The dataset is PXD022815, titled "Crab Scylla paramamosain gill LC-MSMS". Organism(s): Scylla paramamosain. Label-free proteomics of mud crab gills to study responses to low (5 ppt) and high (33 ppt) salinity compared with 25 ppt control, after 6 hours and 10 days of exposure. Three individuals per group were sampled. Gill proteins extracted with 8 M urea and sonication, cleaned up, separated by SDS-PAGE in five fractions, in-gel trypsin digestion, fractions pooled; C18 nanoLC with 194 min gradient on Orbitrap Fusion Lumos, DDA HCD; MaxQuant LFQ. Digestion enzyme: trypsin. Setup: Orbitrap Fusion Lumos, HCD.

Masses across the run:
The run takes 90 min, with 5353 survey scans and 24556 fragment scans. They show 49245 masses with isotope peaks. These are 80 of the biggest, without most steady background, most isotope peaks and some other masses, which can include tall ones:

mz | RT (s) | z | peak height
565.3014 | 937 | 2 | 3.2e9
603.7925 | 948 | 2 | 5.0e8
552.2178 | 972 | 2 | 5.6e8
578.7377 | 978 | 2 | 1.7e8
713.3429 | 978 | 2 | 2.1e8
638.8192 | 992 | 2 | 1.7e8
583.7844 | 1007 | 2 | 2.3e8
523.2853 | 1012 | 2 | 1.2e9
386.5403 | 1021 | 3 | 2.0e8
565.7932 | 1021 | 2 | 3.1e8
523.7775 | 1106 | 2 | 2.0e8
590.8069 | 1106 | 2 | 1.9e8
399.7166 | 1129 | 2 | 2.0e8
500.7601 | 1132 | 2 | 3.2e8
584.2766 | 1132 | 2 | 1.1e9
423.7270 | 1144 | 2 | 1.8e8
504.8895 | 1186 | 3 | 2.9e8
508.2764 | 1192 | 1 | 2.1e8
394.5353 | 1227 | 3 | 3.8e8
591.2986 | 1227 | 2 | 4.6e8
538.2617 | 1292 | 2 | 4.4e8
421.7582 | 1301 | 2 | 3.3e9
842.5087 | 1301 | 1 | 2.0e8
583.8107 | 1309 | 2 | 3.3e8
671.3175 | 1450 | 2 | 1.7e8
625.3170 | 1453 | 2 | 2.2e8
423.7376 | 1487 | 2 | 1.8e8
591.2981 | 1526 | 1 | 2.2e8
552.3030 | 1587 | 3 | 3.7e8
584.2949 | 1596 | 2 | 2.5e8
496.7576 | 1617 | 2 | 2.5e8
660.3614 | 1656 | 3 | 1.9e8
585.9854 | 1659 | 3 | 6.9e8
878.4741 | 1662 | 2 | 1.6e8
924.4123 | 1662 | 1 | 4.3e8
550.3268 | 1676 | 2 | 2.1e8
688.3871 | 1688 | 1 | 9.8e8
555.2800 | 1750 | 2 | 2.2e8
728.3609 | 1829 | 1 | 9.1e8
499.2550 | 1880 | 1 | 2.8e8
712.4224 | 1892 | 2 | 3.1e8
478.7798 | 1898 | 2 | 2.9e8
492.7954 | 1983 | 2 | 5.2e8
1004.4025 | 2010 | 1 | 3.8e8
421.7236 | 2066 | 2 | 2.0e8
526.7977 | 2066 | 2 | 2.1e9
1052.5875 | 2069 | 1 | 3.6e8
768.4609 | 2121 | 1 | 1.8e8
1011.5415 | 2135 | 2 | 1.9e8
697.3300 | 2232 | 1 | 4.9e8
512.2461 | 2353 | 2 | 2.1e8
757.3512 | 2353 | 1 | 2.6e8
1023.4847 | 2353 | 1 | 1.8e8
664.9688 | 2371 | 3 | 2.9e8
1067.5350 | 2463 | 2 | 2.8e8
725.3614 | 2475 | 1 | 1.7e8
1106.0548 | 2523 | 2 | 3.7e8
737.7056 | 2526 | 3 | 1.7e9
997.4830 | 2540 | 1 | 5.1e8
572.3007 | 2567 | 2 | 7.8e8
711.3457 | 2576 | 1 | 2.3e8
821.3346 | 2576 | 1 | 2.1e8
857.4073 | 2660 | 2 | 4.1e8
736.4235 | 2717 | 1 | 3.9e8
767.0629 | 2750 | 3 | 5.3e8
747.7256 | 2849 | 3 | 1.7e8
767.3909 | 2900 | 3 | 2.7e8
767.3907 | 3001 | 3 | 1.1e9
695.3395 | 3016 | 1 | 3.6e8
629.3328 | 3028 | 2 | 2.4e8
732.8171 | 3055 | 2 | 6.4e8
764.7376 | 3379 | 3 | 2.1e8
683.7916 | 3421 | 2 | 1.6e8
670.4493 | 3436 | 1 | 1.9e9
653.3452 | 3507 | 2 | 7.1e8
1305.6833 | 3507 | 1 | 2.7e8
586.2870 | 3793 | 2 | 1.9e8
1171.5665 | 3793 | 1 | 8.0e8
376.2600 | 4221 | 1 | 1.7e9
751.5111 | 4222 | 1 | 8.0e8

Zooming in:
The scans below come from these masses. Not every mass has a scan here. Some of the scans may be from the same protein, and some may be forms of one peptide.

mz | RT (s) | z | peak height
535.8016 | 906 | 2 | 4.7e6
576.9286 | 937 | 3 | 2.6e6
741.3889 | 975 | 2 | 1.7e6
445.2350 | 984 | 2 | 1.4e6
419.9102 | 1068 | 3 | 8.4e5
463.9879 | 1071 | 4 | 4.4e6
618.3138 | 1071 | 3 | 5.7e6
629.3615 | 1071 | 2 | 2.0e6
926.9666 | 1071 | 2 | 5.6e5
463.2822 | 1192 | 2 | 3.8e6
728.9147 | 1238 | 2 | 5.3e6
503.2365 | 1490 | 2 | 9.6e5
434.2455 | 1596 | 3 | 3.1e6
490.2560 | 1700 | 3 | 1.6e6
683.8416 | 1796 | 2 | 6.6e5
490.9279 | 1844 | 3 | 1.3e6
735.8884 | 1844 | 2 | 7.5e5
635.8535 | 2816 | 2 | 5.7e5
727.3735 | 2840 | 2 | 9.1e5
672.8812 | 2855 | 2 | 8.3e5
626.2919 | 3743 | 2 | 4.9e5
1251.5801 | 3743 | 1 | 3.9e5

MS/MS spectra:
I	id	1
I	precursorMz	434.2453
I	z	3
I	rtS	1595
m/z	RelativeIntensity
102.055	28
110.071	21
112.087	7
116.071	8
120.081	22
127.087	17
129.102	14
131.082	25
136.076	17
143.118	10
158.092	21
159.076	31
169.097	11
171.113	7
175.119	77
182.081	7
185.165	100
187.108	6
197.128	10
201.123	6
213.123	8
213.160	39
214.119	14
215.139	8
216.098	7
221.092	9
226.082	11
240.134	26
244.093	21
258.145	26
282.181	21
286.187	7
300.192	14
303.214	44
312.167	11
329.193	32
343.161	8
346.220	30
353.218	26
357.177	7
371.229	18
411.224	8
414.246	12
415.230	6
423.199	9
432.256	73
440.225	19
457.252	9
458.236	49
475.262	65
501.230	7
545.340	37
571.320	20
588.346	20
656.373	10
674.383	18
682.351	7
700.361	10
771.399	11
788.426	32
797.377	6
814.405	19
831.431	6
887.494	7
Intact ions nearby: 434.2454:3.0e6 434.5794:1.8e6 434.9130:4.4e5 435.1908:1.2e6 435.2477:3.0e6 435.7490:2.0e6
Matched peaks: y1 (175.12) | y2 (346.22) | y3 (475.26) | y4 (588.35) | y6 (831.43) | b2 (213.16) | b3 (300.19) | b4 (371.23) | y1-NH3 (158.09) | y2-NH3 (329.19) | y3-H2O (457.25) | y3-NH3 (458.24) | y4-NH3 (571.32) | y5-NH3 (700.36) | y6-NH3 (814.41) | b3-H2O (282.18) | b4-H2O (353.22) | a2 (185.17) | int(SA-CO) (131.08) | int(AV-CO) (143.12) | int(SA) (159.08) | int(VS-H2O) (169.10) | int(AV) (171.11) | int(VS) (187.11) | int(VN) (214.12) | int(NE-CO) (216.10) | int(NE-H2O) (226.08) | int(VSA-H2O) (240.13) | int(NE) (244.09) | int(VSA) (258.15) | int(VNE) (343.16) | int(NEI) (357.18) | imm. E (102.06) | imm. R-NH3 (112.09)
Putative IDs:
  LVSAVNEIEK[+43.0058]R | likely, 65%

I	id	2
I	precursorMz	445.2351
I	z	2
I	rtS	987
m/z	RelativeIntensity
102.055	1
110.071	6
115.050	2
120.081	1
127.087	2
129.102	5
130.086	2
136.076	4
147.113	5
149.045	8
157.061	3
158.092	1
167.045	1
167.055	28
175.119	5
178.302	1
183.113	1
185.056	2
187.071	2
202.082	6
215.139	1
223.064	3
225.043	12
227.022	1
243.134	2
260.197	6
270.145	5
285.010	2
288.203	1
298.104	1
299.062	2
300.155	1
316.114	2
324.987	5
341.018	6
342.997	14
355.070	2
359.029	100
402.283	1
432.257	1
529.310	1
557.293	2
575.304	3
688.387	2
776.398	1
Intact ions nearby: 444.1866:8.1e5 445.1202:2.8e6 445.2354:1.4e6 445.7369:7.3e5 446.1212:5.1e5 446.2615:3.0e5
Matched peaks: y1 (147.11) | y2 (260.20) | y5 (575.30) | y6 (688.39) | b2 (202.08) | y1-H2O (129.10) | y1-NH3 (130.09) | y5-H2O (557.29) | b2-NH3 (185.06) | imm. E (102.06)
Putative IDs:
  SNLEGELK | likely, 80%

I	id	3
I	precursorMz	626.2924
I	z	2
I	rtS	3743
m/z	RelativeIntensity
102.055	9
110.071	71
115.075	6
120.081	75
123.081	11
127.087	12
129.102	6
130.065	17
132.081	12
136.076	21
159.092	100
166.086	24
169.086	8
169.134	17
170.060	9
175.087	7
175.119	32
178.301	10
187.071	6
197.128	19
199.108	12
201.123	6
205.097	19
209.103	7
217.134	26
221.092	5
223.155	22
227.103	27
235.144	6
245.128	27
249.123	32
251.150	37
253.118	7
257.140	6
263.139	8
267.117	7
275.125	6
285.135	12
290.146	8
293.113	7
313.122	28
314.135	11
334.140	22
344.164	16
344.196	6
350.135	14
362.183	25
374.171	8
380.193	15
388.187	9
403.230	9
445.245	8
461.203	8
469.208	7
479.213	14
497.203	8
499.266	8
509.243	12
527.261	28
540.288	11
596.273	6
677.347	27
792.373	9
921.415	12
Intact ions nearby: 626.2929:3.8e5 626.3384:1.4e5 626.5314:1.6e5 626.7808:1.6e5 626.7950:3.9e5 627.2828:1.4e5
Matched peaks: y1 (166.09) | y2 (313.12) | y4 (509.24) | b2 (205.10) | b3 (334.14) | b4 (497.20) | b5 (596.27) | y2-CH4SO (249.12) | y4-CH4SO (445.25) | a4 (469.21) | imm. E (102.06) | imm. F (120.08) | imm. Y (136.08)
Putative IDs:
  FGEYVFPVM[+15.9949]F | probable, 90%

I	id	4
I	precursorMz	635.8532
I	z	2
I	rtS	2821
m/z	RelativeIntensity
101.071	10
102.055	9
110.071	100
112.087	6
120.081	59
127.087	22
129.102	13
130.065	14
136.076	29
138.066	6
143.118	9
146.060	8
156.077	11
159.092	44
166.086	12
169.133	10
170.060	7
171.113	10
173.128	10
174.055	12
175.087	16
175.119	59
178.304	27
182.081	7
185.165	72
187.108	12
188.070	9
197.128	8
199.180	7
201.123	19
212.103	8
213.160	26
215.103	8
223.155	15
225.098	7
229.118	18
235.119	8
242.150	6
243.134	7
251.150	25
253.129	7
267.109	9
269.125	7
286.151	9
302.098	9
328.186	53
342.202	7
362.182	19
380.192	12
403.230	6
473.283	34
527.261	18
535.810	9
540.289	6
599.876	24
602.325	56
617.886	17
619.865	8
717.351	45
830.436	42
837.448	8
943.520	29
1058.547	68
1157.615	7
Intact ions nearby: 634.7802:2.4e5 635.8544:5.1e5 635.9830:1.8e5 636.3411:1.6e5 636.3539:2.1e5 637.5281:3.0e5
Matched peaks: y1 (175.12) | y4 (473.28) | y5 (602.33) | y6 (717.35) | y7 (830.44) | y8 (943.52) | y9 (1058.55) | y10 (1157.62) | b2 (213.16) | b3 (328.19) | y2-NH3 (286.15) | a2 (185.17) | int(DEG) (302.10) | int(DLL) (342.20) | imm. Q (101.07) | imm. E (102.06) | imm. R-NH3 (112.09)
Putative IDs:
  LVDLLDEGLQR | confident, 99%

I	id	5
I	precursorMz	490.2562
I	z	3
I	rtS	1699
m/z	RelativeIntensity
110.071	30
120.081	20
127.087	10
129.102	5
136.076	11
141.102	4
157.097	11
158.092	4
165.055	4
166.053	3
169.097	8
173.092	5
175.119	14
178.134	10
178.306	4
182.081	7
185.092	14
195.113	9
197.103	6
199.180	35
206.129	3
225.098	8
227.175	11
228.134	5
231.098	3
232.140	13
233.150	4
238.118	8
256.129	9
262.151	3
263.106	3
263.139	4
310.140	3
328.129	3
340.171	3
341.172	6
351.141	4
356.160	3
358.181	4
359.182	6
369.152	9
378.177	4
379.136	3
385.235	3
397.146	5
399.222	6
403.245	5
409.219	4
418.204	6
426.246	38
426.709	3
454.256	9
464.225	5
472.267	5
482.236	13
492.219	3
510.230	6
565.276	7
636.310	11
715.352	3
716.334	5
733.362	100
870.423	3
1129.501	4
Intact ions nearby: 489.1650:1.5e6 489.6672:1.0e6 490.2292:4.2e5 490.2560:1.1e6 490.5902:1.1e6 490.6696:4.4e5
Matched peaks: y1 (175.12) | y2 (232.14) | y4 (418.20) | y5 (565.28) | y6 (636.31) | y7 (733.36) | y8 (870.42) | y11 (1129.50) | b2 (227.18) | y1-NH3 (158.09) | y7-H2O (715.35) | y7-NH3 (716.33) | y7-H2O 2+ (358.18) | y8-H2O 2+ (426.71) | a2 (199.18) | int(PA-CO) (141.10) | int(PA) (169.10) | int(SH-CO) (197.10) | int(SH) (225.10) | int(GDSH) (397.15) | int(LLGD) (399.22) | imm. H (110.07) | imm. F (120.08)
Putative IDs:
  ILLGDSHPAFGEGR | confident, 99%

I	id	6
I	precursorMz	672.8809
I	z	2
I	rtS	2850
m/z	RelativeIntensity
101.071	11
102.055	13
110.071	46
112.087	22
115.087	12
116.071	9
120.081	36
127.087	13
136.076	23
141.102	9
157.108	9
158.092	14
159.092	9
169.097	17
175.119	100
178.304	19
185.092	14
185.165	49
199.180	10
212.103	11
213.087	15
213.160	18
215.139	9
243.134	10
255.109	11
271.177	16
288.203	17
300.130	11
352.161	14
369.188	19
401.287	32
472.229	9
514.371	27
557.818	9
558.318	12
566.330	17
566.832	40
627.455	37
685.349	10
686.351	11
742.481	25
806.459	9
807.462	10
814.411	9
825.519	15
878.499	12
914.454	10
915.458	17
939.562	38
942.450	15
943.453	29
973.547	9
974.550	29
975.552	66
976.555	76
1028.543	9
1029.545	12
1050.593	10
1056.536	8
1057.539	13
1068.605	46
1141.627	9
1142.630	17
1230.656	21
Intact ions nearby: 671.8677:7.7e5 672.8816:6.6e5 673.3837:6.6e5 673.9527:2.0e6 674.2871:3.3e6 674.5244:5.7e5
Matched peaks: y1 (175.12) | y2 (288.20) | y3 (401.29) | y4 (514.37) | y5 (627.46) | y6 (742.48) | b2 (213.16) | y1-H2O (157.11) | y1-NH3 (158.09) | y2-NH3 (271.18) | y7-CH4SO (825.52) | y8-CH4SO (939.56) | y9-CH4SO (1068.61) | a2 (185.17) | imm. E (102.06) | imm. R-NH3 (112.09)
Putative IDs:
  VLENM[+15.9949]DLLLIR | confident, 99%

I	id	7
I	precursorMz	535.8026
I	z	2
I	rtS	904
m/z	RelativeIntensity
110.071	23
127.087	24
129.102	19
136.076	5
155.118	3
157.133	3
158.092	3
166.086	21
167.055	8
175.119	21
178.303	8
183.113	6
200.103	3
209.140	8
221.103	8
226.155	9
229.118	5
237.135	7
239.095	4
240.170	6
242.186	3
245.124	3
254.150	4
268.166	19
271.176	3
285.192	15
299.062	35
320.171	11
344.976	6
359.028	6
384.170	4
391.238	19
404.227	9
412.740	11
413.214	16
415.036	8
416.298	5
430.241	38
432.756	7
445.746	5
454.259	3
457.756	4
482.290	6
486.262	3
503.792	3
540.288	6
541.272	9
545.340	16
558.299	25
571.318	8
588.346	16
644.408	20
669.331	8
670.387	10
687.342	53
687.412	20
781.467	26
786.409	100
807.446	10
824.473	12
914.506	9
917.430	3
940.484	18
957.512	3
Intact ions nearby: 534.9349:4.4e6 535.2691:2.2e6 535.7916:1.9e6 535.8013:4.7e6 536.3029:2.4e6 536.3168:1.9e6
Matched peaks: y1 (175.12) | y4 (430.24) | y5 (558.30) | y6 (687.34) | y7 (786.41) | y8 (957.51) | b2 (285.19) | y1-NH3 (158.09) | y2-NH3 (245.12) | y4-NH3 (413.21) | y5-H2O (540.29) | y5-NH3 (541.27) | y6-H2O (669.33) | y8-NH3 (940.48) | b2-NH3 (268.17) | int(VE) (229.12) | int(K[+43.0058]V) (271.18)
Putative IDs:
  IK[+43.0058]VEQPASR | likely, 65%
  [+43.0058]-IKVEQPASR | unlikely, 25%
The site of the modification is ambiguous.

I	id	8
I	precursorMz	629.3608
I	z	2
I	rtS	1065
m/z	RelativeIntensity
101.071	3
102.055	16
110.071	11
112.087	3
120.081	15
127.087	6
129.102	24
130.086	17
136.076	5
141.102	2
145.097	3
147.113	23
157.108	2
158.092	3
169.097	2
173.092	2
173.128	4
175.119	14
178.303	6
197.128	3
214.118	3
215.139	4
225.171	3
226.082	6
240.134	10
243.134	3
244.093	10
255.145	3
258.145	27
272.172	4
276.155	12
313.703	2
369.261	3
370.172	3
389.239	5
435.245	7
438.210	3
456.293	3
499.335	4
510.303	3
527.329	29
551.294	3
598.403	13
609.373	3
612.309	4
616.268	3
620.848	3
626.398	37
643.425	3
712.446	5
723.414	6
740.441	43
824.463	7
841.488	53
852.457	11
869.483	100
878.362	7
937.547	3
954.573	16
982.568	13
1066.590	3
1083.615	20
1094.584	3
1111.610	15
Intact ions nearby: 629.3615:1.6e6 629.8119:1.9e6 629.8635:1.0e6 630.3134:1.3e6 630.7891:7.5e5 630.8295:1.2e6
Matched peaks: y1 (147.11) | y2 (276.16) | y3 (389.24) | b3 (369.26) | b4 (456.29) | b5 (527.33) | b6 (626.40) | b6 2+ (313.70) | b7 (740.44) | b8 (869.48) | b8 2+ (435.25) | b9 (982.57) | b10 (1111.61) | y1-H2O (129.10) | y1-NH3 (130.09) | y2-H2O (258.15) | b5-NH3 (510.30) | b6-NH3 (609.37) | b7-NH3 (723.41) | b8-NH3 (852.46) | b10-NH3 (1094.58) | a5 (499.34) | a6 (598.40) | a7 (712.45) | a8 (841.49) | a9 (954.57) | a10 (1083.62) | p-NH3 2+ (620.85) | int(VN) (214.12) | int(EI-CO) (215.14) | int(NE-H2O) (226.08) | int(EI) (243.13) | int(NE) (244.09) | imm. E (102.06) | imm. R-NH3 (112.09)
Putative IDs:
  RLVSAVNEIEK | confident, 99%

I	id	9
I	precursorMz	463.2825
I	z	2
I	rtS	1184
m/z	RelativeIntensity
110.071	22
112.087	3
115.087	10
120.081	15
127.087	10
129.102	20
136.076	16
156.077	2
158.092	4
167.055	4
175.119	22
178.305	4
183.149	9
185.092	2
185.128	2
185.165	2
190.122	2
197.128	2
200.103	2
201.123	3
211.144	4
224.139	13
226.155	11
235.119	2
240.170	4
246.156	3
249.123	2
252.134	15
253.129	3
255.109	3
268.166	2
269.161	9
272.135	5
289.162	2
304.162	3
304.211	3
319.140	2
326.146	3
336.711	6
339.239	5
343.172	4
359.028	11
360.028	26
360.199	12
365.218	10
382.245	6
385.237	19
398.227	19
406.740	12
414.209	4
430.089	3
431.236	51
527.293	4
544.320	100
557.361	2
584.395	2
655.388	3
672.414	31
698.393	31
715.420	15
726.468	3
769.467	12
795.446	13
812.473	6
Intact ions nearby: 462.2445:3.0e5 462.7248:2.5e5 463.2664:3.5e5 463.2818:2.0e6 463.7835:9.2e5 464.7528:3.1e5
Matched peaks: y1 (175.12) | y2 (289.16) | y3 (360.20) | y4 (431.24) | y5 (544.32) | y6 (715.42) | y7 (812.47) | y7 2+ (406.74) | b2 (211.14) | b3 (382.25) | y1-NH3 (158.09) | y2-NH3 (272.14) | y3-NH3 (343.17) | y4-NH3 (414.21) | y5-NH3 (527.29) | y6-NH3 (698.39) | y7-NH3 (795.45) | y7-NH3 2+ (398.23) | b3-NH3 (365.22) | a2 (183.15) | int(LA) (185.13) | int(PK[+43.0058]) (269.16) | imm. R-NH3 (112.09)
Putative IDs:
  LPK[+43.0058]LAANR | likely, 70%
  [+43.0058]-LPKLAANR | unlikely, 15%
The site of the modification is ambiguous.

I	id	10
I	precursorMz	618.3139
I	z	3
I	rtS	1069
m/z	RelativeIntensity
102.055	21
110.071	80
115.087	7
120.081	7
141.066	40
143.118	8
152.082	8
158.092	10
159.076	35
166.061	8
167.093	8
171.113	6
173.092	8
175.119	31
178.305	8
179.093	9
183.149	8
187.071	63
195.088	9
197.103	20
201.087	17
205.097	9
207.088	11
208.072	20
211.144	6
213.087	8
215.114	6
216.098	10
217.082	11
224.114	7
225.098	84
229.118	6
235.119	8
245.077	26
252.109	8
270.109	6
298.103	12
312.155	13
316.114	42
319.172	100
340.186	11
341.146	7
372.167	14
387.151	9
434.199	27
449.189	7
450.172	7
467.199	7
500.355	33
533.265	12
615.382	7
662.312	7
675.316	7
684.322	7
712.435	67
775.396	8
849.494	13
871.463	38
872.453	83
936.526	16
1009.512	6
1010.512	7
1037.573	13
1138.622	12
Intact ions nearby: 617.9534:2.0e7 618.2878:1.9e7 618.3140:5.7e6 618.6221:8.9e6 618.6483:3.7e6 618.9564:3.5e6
Matched peaks: y1 (175.12) | y4 (500.36) | y5 (615.38) | y6 (712.44) | y7 (849.49) | y8 (936.53) | y9 (1037.57) | y10 (1138.62) | b2 (225.10) | b3 (372.17) | y1-NH3 (158.09) | b2-H2O (207.09) | a2 (197.10) | int(GAS) (216.10) | int(PDV) (312.16) | imm. H (110.07) | imm. F (120.08)
Putative IDs:
  SHFGASQTTSHPDVIIR | confident, 99%

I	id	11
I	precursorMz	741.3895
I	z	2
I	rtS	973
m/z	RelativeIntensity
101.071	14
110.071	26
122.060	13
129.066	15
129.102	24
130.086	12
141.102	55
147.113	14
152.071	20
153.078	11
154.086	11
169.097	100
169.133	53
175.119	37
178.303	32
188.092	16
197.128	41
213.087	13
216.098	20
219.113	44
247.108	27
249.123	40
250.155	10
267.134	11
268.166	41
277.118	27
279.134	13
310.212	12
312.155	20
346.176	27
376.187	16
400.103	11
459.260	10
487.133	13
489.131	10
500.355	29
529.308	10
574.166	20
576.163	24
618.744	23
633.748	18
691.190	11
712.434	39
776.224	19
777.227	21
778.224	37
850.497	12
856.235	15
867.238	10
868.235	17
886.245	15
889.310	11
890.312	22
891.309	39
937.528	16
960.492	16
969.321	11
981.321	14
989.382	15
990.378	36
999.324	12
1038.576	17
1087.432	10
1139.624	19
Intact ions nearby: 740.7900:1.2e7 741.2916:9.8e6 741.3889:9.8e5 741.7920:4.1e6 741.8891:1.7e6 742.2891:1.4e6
Matched peaks: y1 (175.12) | y4 (500.36) | y6 (712.43) | b2 (129.07) | b3 (216.10) | a2 (101.07) | imm. H (110.07)
Putative IDs:
  GASQTTSHPDVIIR | unlikely, 30%

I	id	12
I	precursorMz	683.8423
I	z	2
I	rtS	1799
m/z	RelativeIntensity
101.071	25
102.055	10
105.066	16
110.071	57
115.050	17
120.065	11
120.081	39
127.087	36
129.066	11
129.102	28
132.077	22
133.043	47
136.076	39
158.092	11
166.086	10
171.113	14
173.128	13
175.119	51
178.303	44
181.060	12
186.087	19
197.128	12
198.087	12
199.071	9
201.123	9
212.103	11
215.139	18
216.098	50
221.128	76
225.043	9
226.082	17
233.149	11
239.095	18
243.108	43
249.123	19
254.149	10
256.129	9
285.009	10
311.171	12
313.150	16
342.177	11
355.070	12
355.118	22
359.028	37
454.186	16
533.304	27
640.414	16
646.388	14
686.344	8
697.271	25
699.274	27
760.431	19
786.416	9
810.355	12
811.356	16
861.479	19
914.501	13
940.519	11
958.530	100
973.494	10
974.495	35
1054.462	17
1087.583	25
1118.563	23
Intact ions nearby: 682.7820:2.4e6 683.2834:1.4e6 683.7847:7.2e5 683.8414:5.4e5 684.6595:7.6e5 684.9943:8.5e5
Matched peaks: y1 (175.12) | y5 (533.30) | y6 (646.39) | y7 (760.43) | y8 (861.48) | y9 (958.53) | y10 (1118.56) | b2 (249.12) | y1-NH3 (158.09) | y9-H2O (940.52) | a2 (221.13) | int(PTN) (313.15) | imm. F (120.08) | imm. C(cam) (133.04)
Putative IDs:
  TFC[+57.0215]PTNLGTTVR | confident, 99%

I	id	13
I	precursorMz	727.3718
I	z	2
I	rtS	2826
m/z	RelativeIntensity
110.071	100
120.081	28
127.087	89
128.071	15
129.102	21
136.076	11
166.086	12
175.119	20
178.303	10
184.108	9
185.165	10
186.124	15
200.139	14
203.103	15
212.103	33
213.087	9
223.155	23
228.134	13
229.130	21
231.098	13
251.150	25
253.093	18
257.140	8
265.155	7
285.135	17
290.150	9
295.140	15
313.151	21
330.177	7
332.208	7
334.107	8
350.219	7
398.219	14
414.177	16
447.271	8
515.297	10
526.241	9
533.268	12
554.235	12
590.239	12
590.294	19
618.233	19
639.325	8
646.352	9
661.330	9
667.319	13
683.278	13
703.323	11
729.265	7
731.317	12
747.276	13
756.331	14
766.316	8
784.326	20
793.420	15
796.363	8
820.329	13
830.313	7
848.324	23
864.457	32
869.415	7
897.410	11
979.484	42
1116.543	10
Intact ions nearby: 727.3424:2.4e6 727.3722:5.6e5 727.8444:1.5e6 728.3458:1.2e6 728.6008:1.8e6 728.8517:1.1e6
Matched peaks: y1 (175.12) | y5 (533.27) | y6 (646.35) | y7 (793.42) | y8 (864.46) | y9 (979.48) | y10 (1116.54) | b5 (590.29) | b6 (661.33) | imm. H (110.07) | imm. F (120.08)
Putative IDs:
  [-17.0265]-QLIHDAFISAAER | confident, 99%

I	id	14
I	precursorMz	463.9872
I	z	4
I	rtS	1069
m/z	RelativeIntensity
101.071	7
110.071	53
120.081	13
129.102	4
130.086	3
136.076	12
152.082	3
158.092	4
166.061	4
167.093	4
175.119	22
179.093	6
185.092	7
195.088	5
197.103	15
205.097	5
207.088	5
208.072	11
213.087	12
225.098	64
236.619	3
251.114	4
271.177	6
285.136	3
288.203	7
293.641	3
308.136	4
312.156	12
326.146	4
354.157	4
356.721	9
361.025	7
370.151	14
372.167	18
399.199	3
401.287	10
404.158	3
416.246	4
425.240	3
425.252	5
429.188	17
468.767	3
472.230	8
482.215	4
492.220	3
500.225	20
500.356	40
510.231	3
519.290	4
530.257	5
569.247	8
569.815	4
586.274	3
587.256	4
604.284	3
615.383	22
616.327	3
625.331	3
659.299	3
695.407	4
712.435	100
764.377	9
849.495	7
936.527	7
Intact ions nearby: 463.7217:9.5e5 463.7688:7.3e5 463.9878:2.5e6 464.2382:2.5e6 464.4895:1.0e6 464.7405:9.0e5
The same neutral mass as scan 10, at another charge and at about the same time. Recurring here: that scan's b2, b3, y1, y4, y5, y6, y7 and y8.
Matched peaks: y1 (175.12) | y2 (288.20) | y3 (401.29) | y4 (500.36) | y5 (615.38) | y6 (712.44) | y6 2+ (356.72) | y7 (849.50) | y7 2+ (425.25) | y8 (936.53) | y8 2+ (468.77) | y9 2+ (519.29) | y10 2+ (569.82) | b2 (225.10) | b3 (372.17) | b4 (429.19) | b5 (500.23) | b6 (587.26) | y1-NH3 (158.09) | y2-NH3 (271.18) | y6-NH3 (695.41) | y7-H2O 2+ (416.25) | y11-NH3 2+ (625.33) | b2-H2O (207.09) | b3-H2O (354.16) | b5-H2O (482.22) | b6-H2O (569.25) | a2 (197.10) | a5 (472.23) | int(PD-CO) (185.09) | int(FG) (205.10) | int(PD) (213.09) | int(HF) (285.14) | int(TSH-H2O) (308.14) | int(PDV) (312.16) | int(TSH) (326.15) | int(PDVI) (425.24) | imm. Q (101.07) | imm. H (110.07) | imm. F (120.08)
Putative IDs:
  SHFGASQTTSHPDVIIR | confident, 99%

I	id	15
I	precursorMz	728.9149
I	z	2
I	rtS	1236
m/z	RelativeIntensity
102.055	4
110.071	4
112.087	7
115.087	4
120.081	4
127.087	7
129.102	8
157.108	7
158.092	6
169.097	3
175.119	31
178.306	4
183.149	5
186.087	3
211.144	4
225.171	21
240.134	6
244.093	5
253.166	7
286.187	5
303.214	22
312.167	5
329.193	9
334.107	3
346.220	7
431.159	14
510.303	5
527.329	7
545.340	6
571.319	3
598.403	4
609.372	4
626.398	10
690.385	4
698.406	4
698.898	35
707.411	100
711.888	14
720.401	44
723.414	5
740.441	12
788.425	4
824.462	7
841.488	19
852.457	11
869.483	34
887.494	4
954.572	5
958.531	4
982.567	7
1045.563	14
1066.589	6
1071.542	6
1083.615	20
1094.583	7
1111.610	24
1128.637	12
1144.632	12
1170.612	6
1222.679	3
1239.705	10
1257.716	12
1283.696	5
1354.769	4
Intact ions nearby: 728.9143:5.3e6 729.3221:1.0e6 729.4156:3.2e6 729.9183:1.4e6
Matched peaks: no assignments
Putative IDs: no reliable match

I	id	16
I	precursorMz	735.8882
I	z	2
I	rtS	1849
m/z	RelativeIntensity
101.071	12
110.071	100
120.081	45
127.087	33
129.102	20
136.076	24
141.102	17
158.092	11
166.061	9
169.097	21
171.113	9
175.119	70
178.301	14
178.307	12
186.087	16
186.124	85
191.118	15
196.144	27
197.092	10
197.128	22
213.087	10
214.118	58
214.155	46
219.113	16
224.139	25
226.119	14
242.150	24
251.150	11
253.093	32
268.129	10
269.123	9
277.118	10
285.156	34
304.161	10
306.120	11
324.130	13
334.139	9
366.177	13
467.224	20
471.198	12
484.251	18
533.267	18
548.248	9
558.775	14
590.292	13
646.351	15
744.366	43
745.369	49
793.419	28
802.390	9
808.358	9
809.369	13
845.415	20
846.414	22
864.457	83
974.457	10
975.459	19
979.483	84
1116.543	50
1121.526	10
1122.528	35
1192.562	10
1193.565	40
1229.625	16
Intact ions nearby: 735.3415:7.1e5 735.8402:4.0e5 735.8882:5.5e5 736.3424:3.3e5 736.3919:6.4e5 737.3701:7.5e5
Against scan 13, this peptide measures about 17.03 Da heavier. Shared peaks include that scan's y1, y5, y6, y7, y8, y9 and y10.
Matched peaks: y1 (175.12) | y2 (304.16) | y5 (533.27) | y6 (646.35) | y7 (793.42) | y8 (864.46) | y9 (979.48) | y10 (1116.54) | y10 2+ (558.78) | y11 (1229.63) | b2 (242.15) | y1-NH3 (158.09) | b2-H2O (224.14) | b5-NH3 (590.29) | a1 (101.07) | a2 (214.16) | int(AF-CO) (191.12) | int(AF) (219.11) | int(IH) (251.15) | int(HD) (253.09) | int(HDA) (324.13) | int(DAF) (334.14) | int(IHD) (366.18) | int(HDAF) (471.20) | imm. H (110.07) | imm. F (120.08)
Putative IDs:
  QLIHDAFISAAER | confident, 99%

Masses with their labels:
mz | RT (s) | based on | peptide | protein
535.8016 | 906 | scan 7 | IK[+43.0058]VEQPASR (site uncertain) | Basement membrane-specific heparan sulfate proteoglycan core protein-like (A0AAW0UHW4)
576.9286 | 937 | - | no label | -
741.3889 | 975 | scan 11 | GASQTTSHPDVIIR (only a guess) | Basement membrane-specific heparan sulfate proteoglycan core protein-like (A0AAW0UHW4), if the peptide is right
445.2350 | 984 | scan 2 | SNLEGELK (uncertain) | Arginine kinase Scy p 2.0101 (H6VGI3), if the peptide is right
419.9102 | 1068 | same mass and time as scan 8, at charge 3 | RLVSAVNEIEK | Arginine kinase Scy p 2.0101 (H6VGI3)
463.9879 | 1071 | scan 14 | SHFGASQTTSHPDVIIR | Basement membrane-specific heparan sulfate proteoglycan core protein-like (A0AAW0UHW4)
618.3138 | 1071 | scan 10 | SHFGASQTTSHPDVIIR | Basement membrane-specific heparan sulfate proteoglycan core protein-like (A0AAW0UHW4)
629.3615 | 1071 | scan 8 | RLVSAVNEIEK | Arginine kinase Scy p 2.0101 (H6VGI3)
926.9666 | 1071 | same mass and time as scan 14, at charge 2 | SHFGASQTTSHPDVIIR | Basement membrane-specific heparan sulfate proteoglycan core protein-like (A0AAW0UHW4)
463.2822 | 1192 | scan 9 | LPK[+43.0058]LAANR (site uncertain) | Arginine kinase Scy p 2.0101 (H6VGI3)
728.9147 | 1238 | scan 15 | no label | -
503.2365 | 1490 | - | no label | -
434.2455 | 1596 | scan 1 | LVSAVNEIEK[+43.0058]R (uncertain) | Arginine kinase Scy p 2.0101 (H6VGI3), if the peptide is right
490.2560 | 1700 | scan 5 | ILLGDSHPAFGEGR | Aspartate aminotransferase (A0AAW0SMC7)
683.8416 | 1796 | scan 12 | TFC[+57.0215]PTNLGTTVR | Arginine kinase Scy p 2.0101 (H6VGI3)
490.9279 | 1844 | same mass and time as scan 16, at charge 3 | QLIHDAFISAAER | Proteasome subunit beta (A0AAW0TZX2)
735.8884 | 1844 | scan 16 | QLIHDAFISAAER | Proteasome subunit beta (A0AAW0TZX2)
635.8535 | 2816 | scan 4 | LVDLLDEGLQR | Probable arginine--tRNA ligase, cytoplasmic (A0AAW0TWP8)
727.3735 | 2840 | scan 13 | [-17.0265]-QLIHDAFISAAER | Proteasome subunit beta (A0AAW0TZX2)
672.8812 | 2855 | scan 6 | VLENM[+15.9949]DLLLIR | Basement membrane-specific heparan sulfate proteoglycan core protein-like (A0AAW0UHW4)
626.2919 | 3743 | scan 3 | FGEYVFPVM[+15.9949]F | Uncharacterized protein (A0AAW0T4L7)
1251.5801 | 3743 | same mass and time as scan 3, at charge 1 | FGEYVFPVM[+15.9949]F | Uncharacterized protein (A0AAW0T4L7)

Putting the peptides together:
- Scans 6, 7, 10 and 14: 3 peptides of Basement membrane-specific heparan sulfate proteoglycan core protein-like (O3P69_003489, A0AAW0UHW4). These scans cover residues 2197-2213, 2255-2263 and 2269-2279 of its 2412 residues. Scan 11 may belong here too.
- Scans 8, 9 and 12: 3 peptides of Arginine kinase Scy p 2.0101 (H6VGI3). These scans cover residues 245-255, 269-280 and 287-294 of its 357 residues. Scans 1 and 2 may belong here too.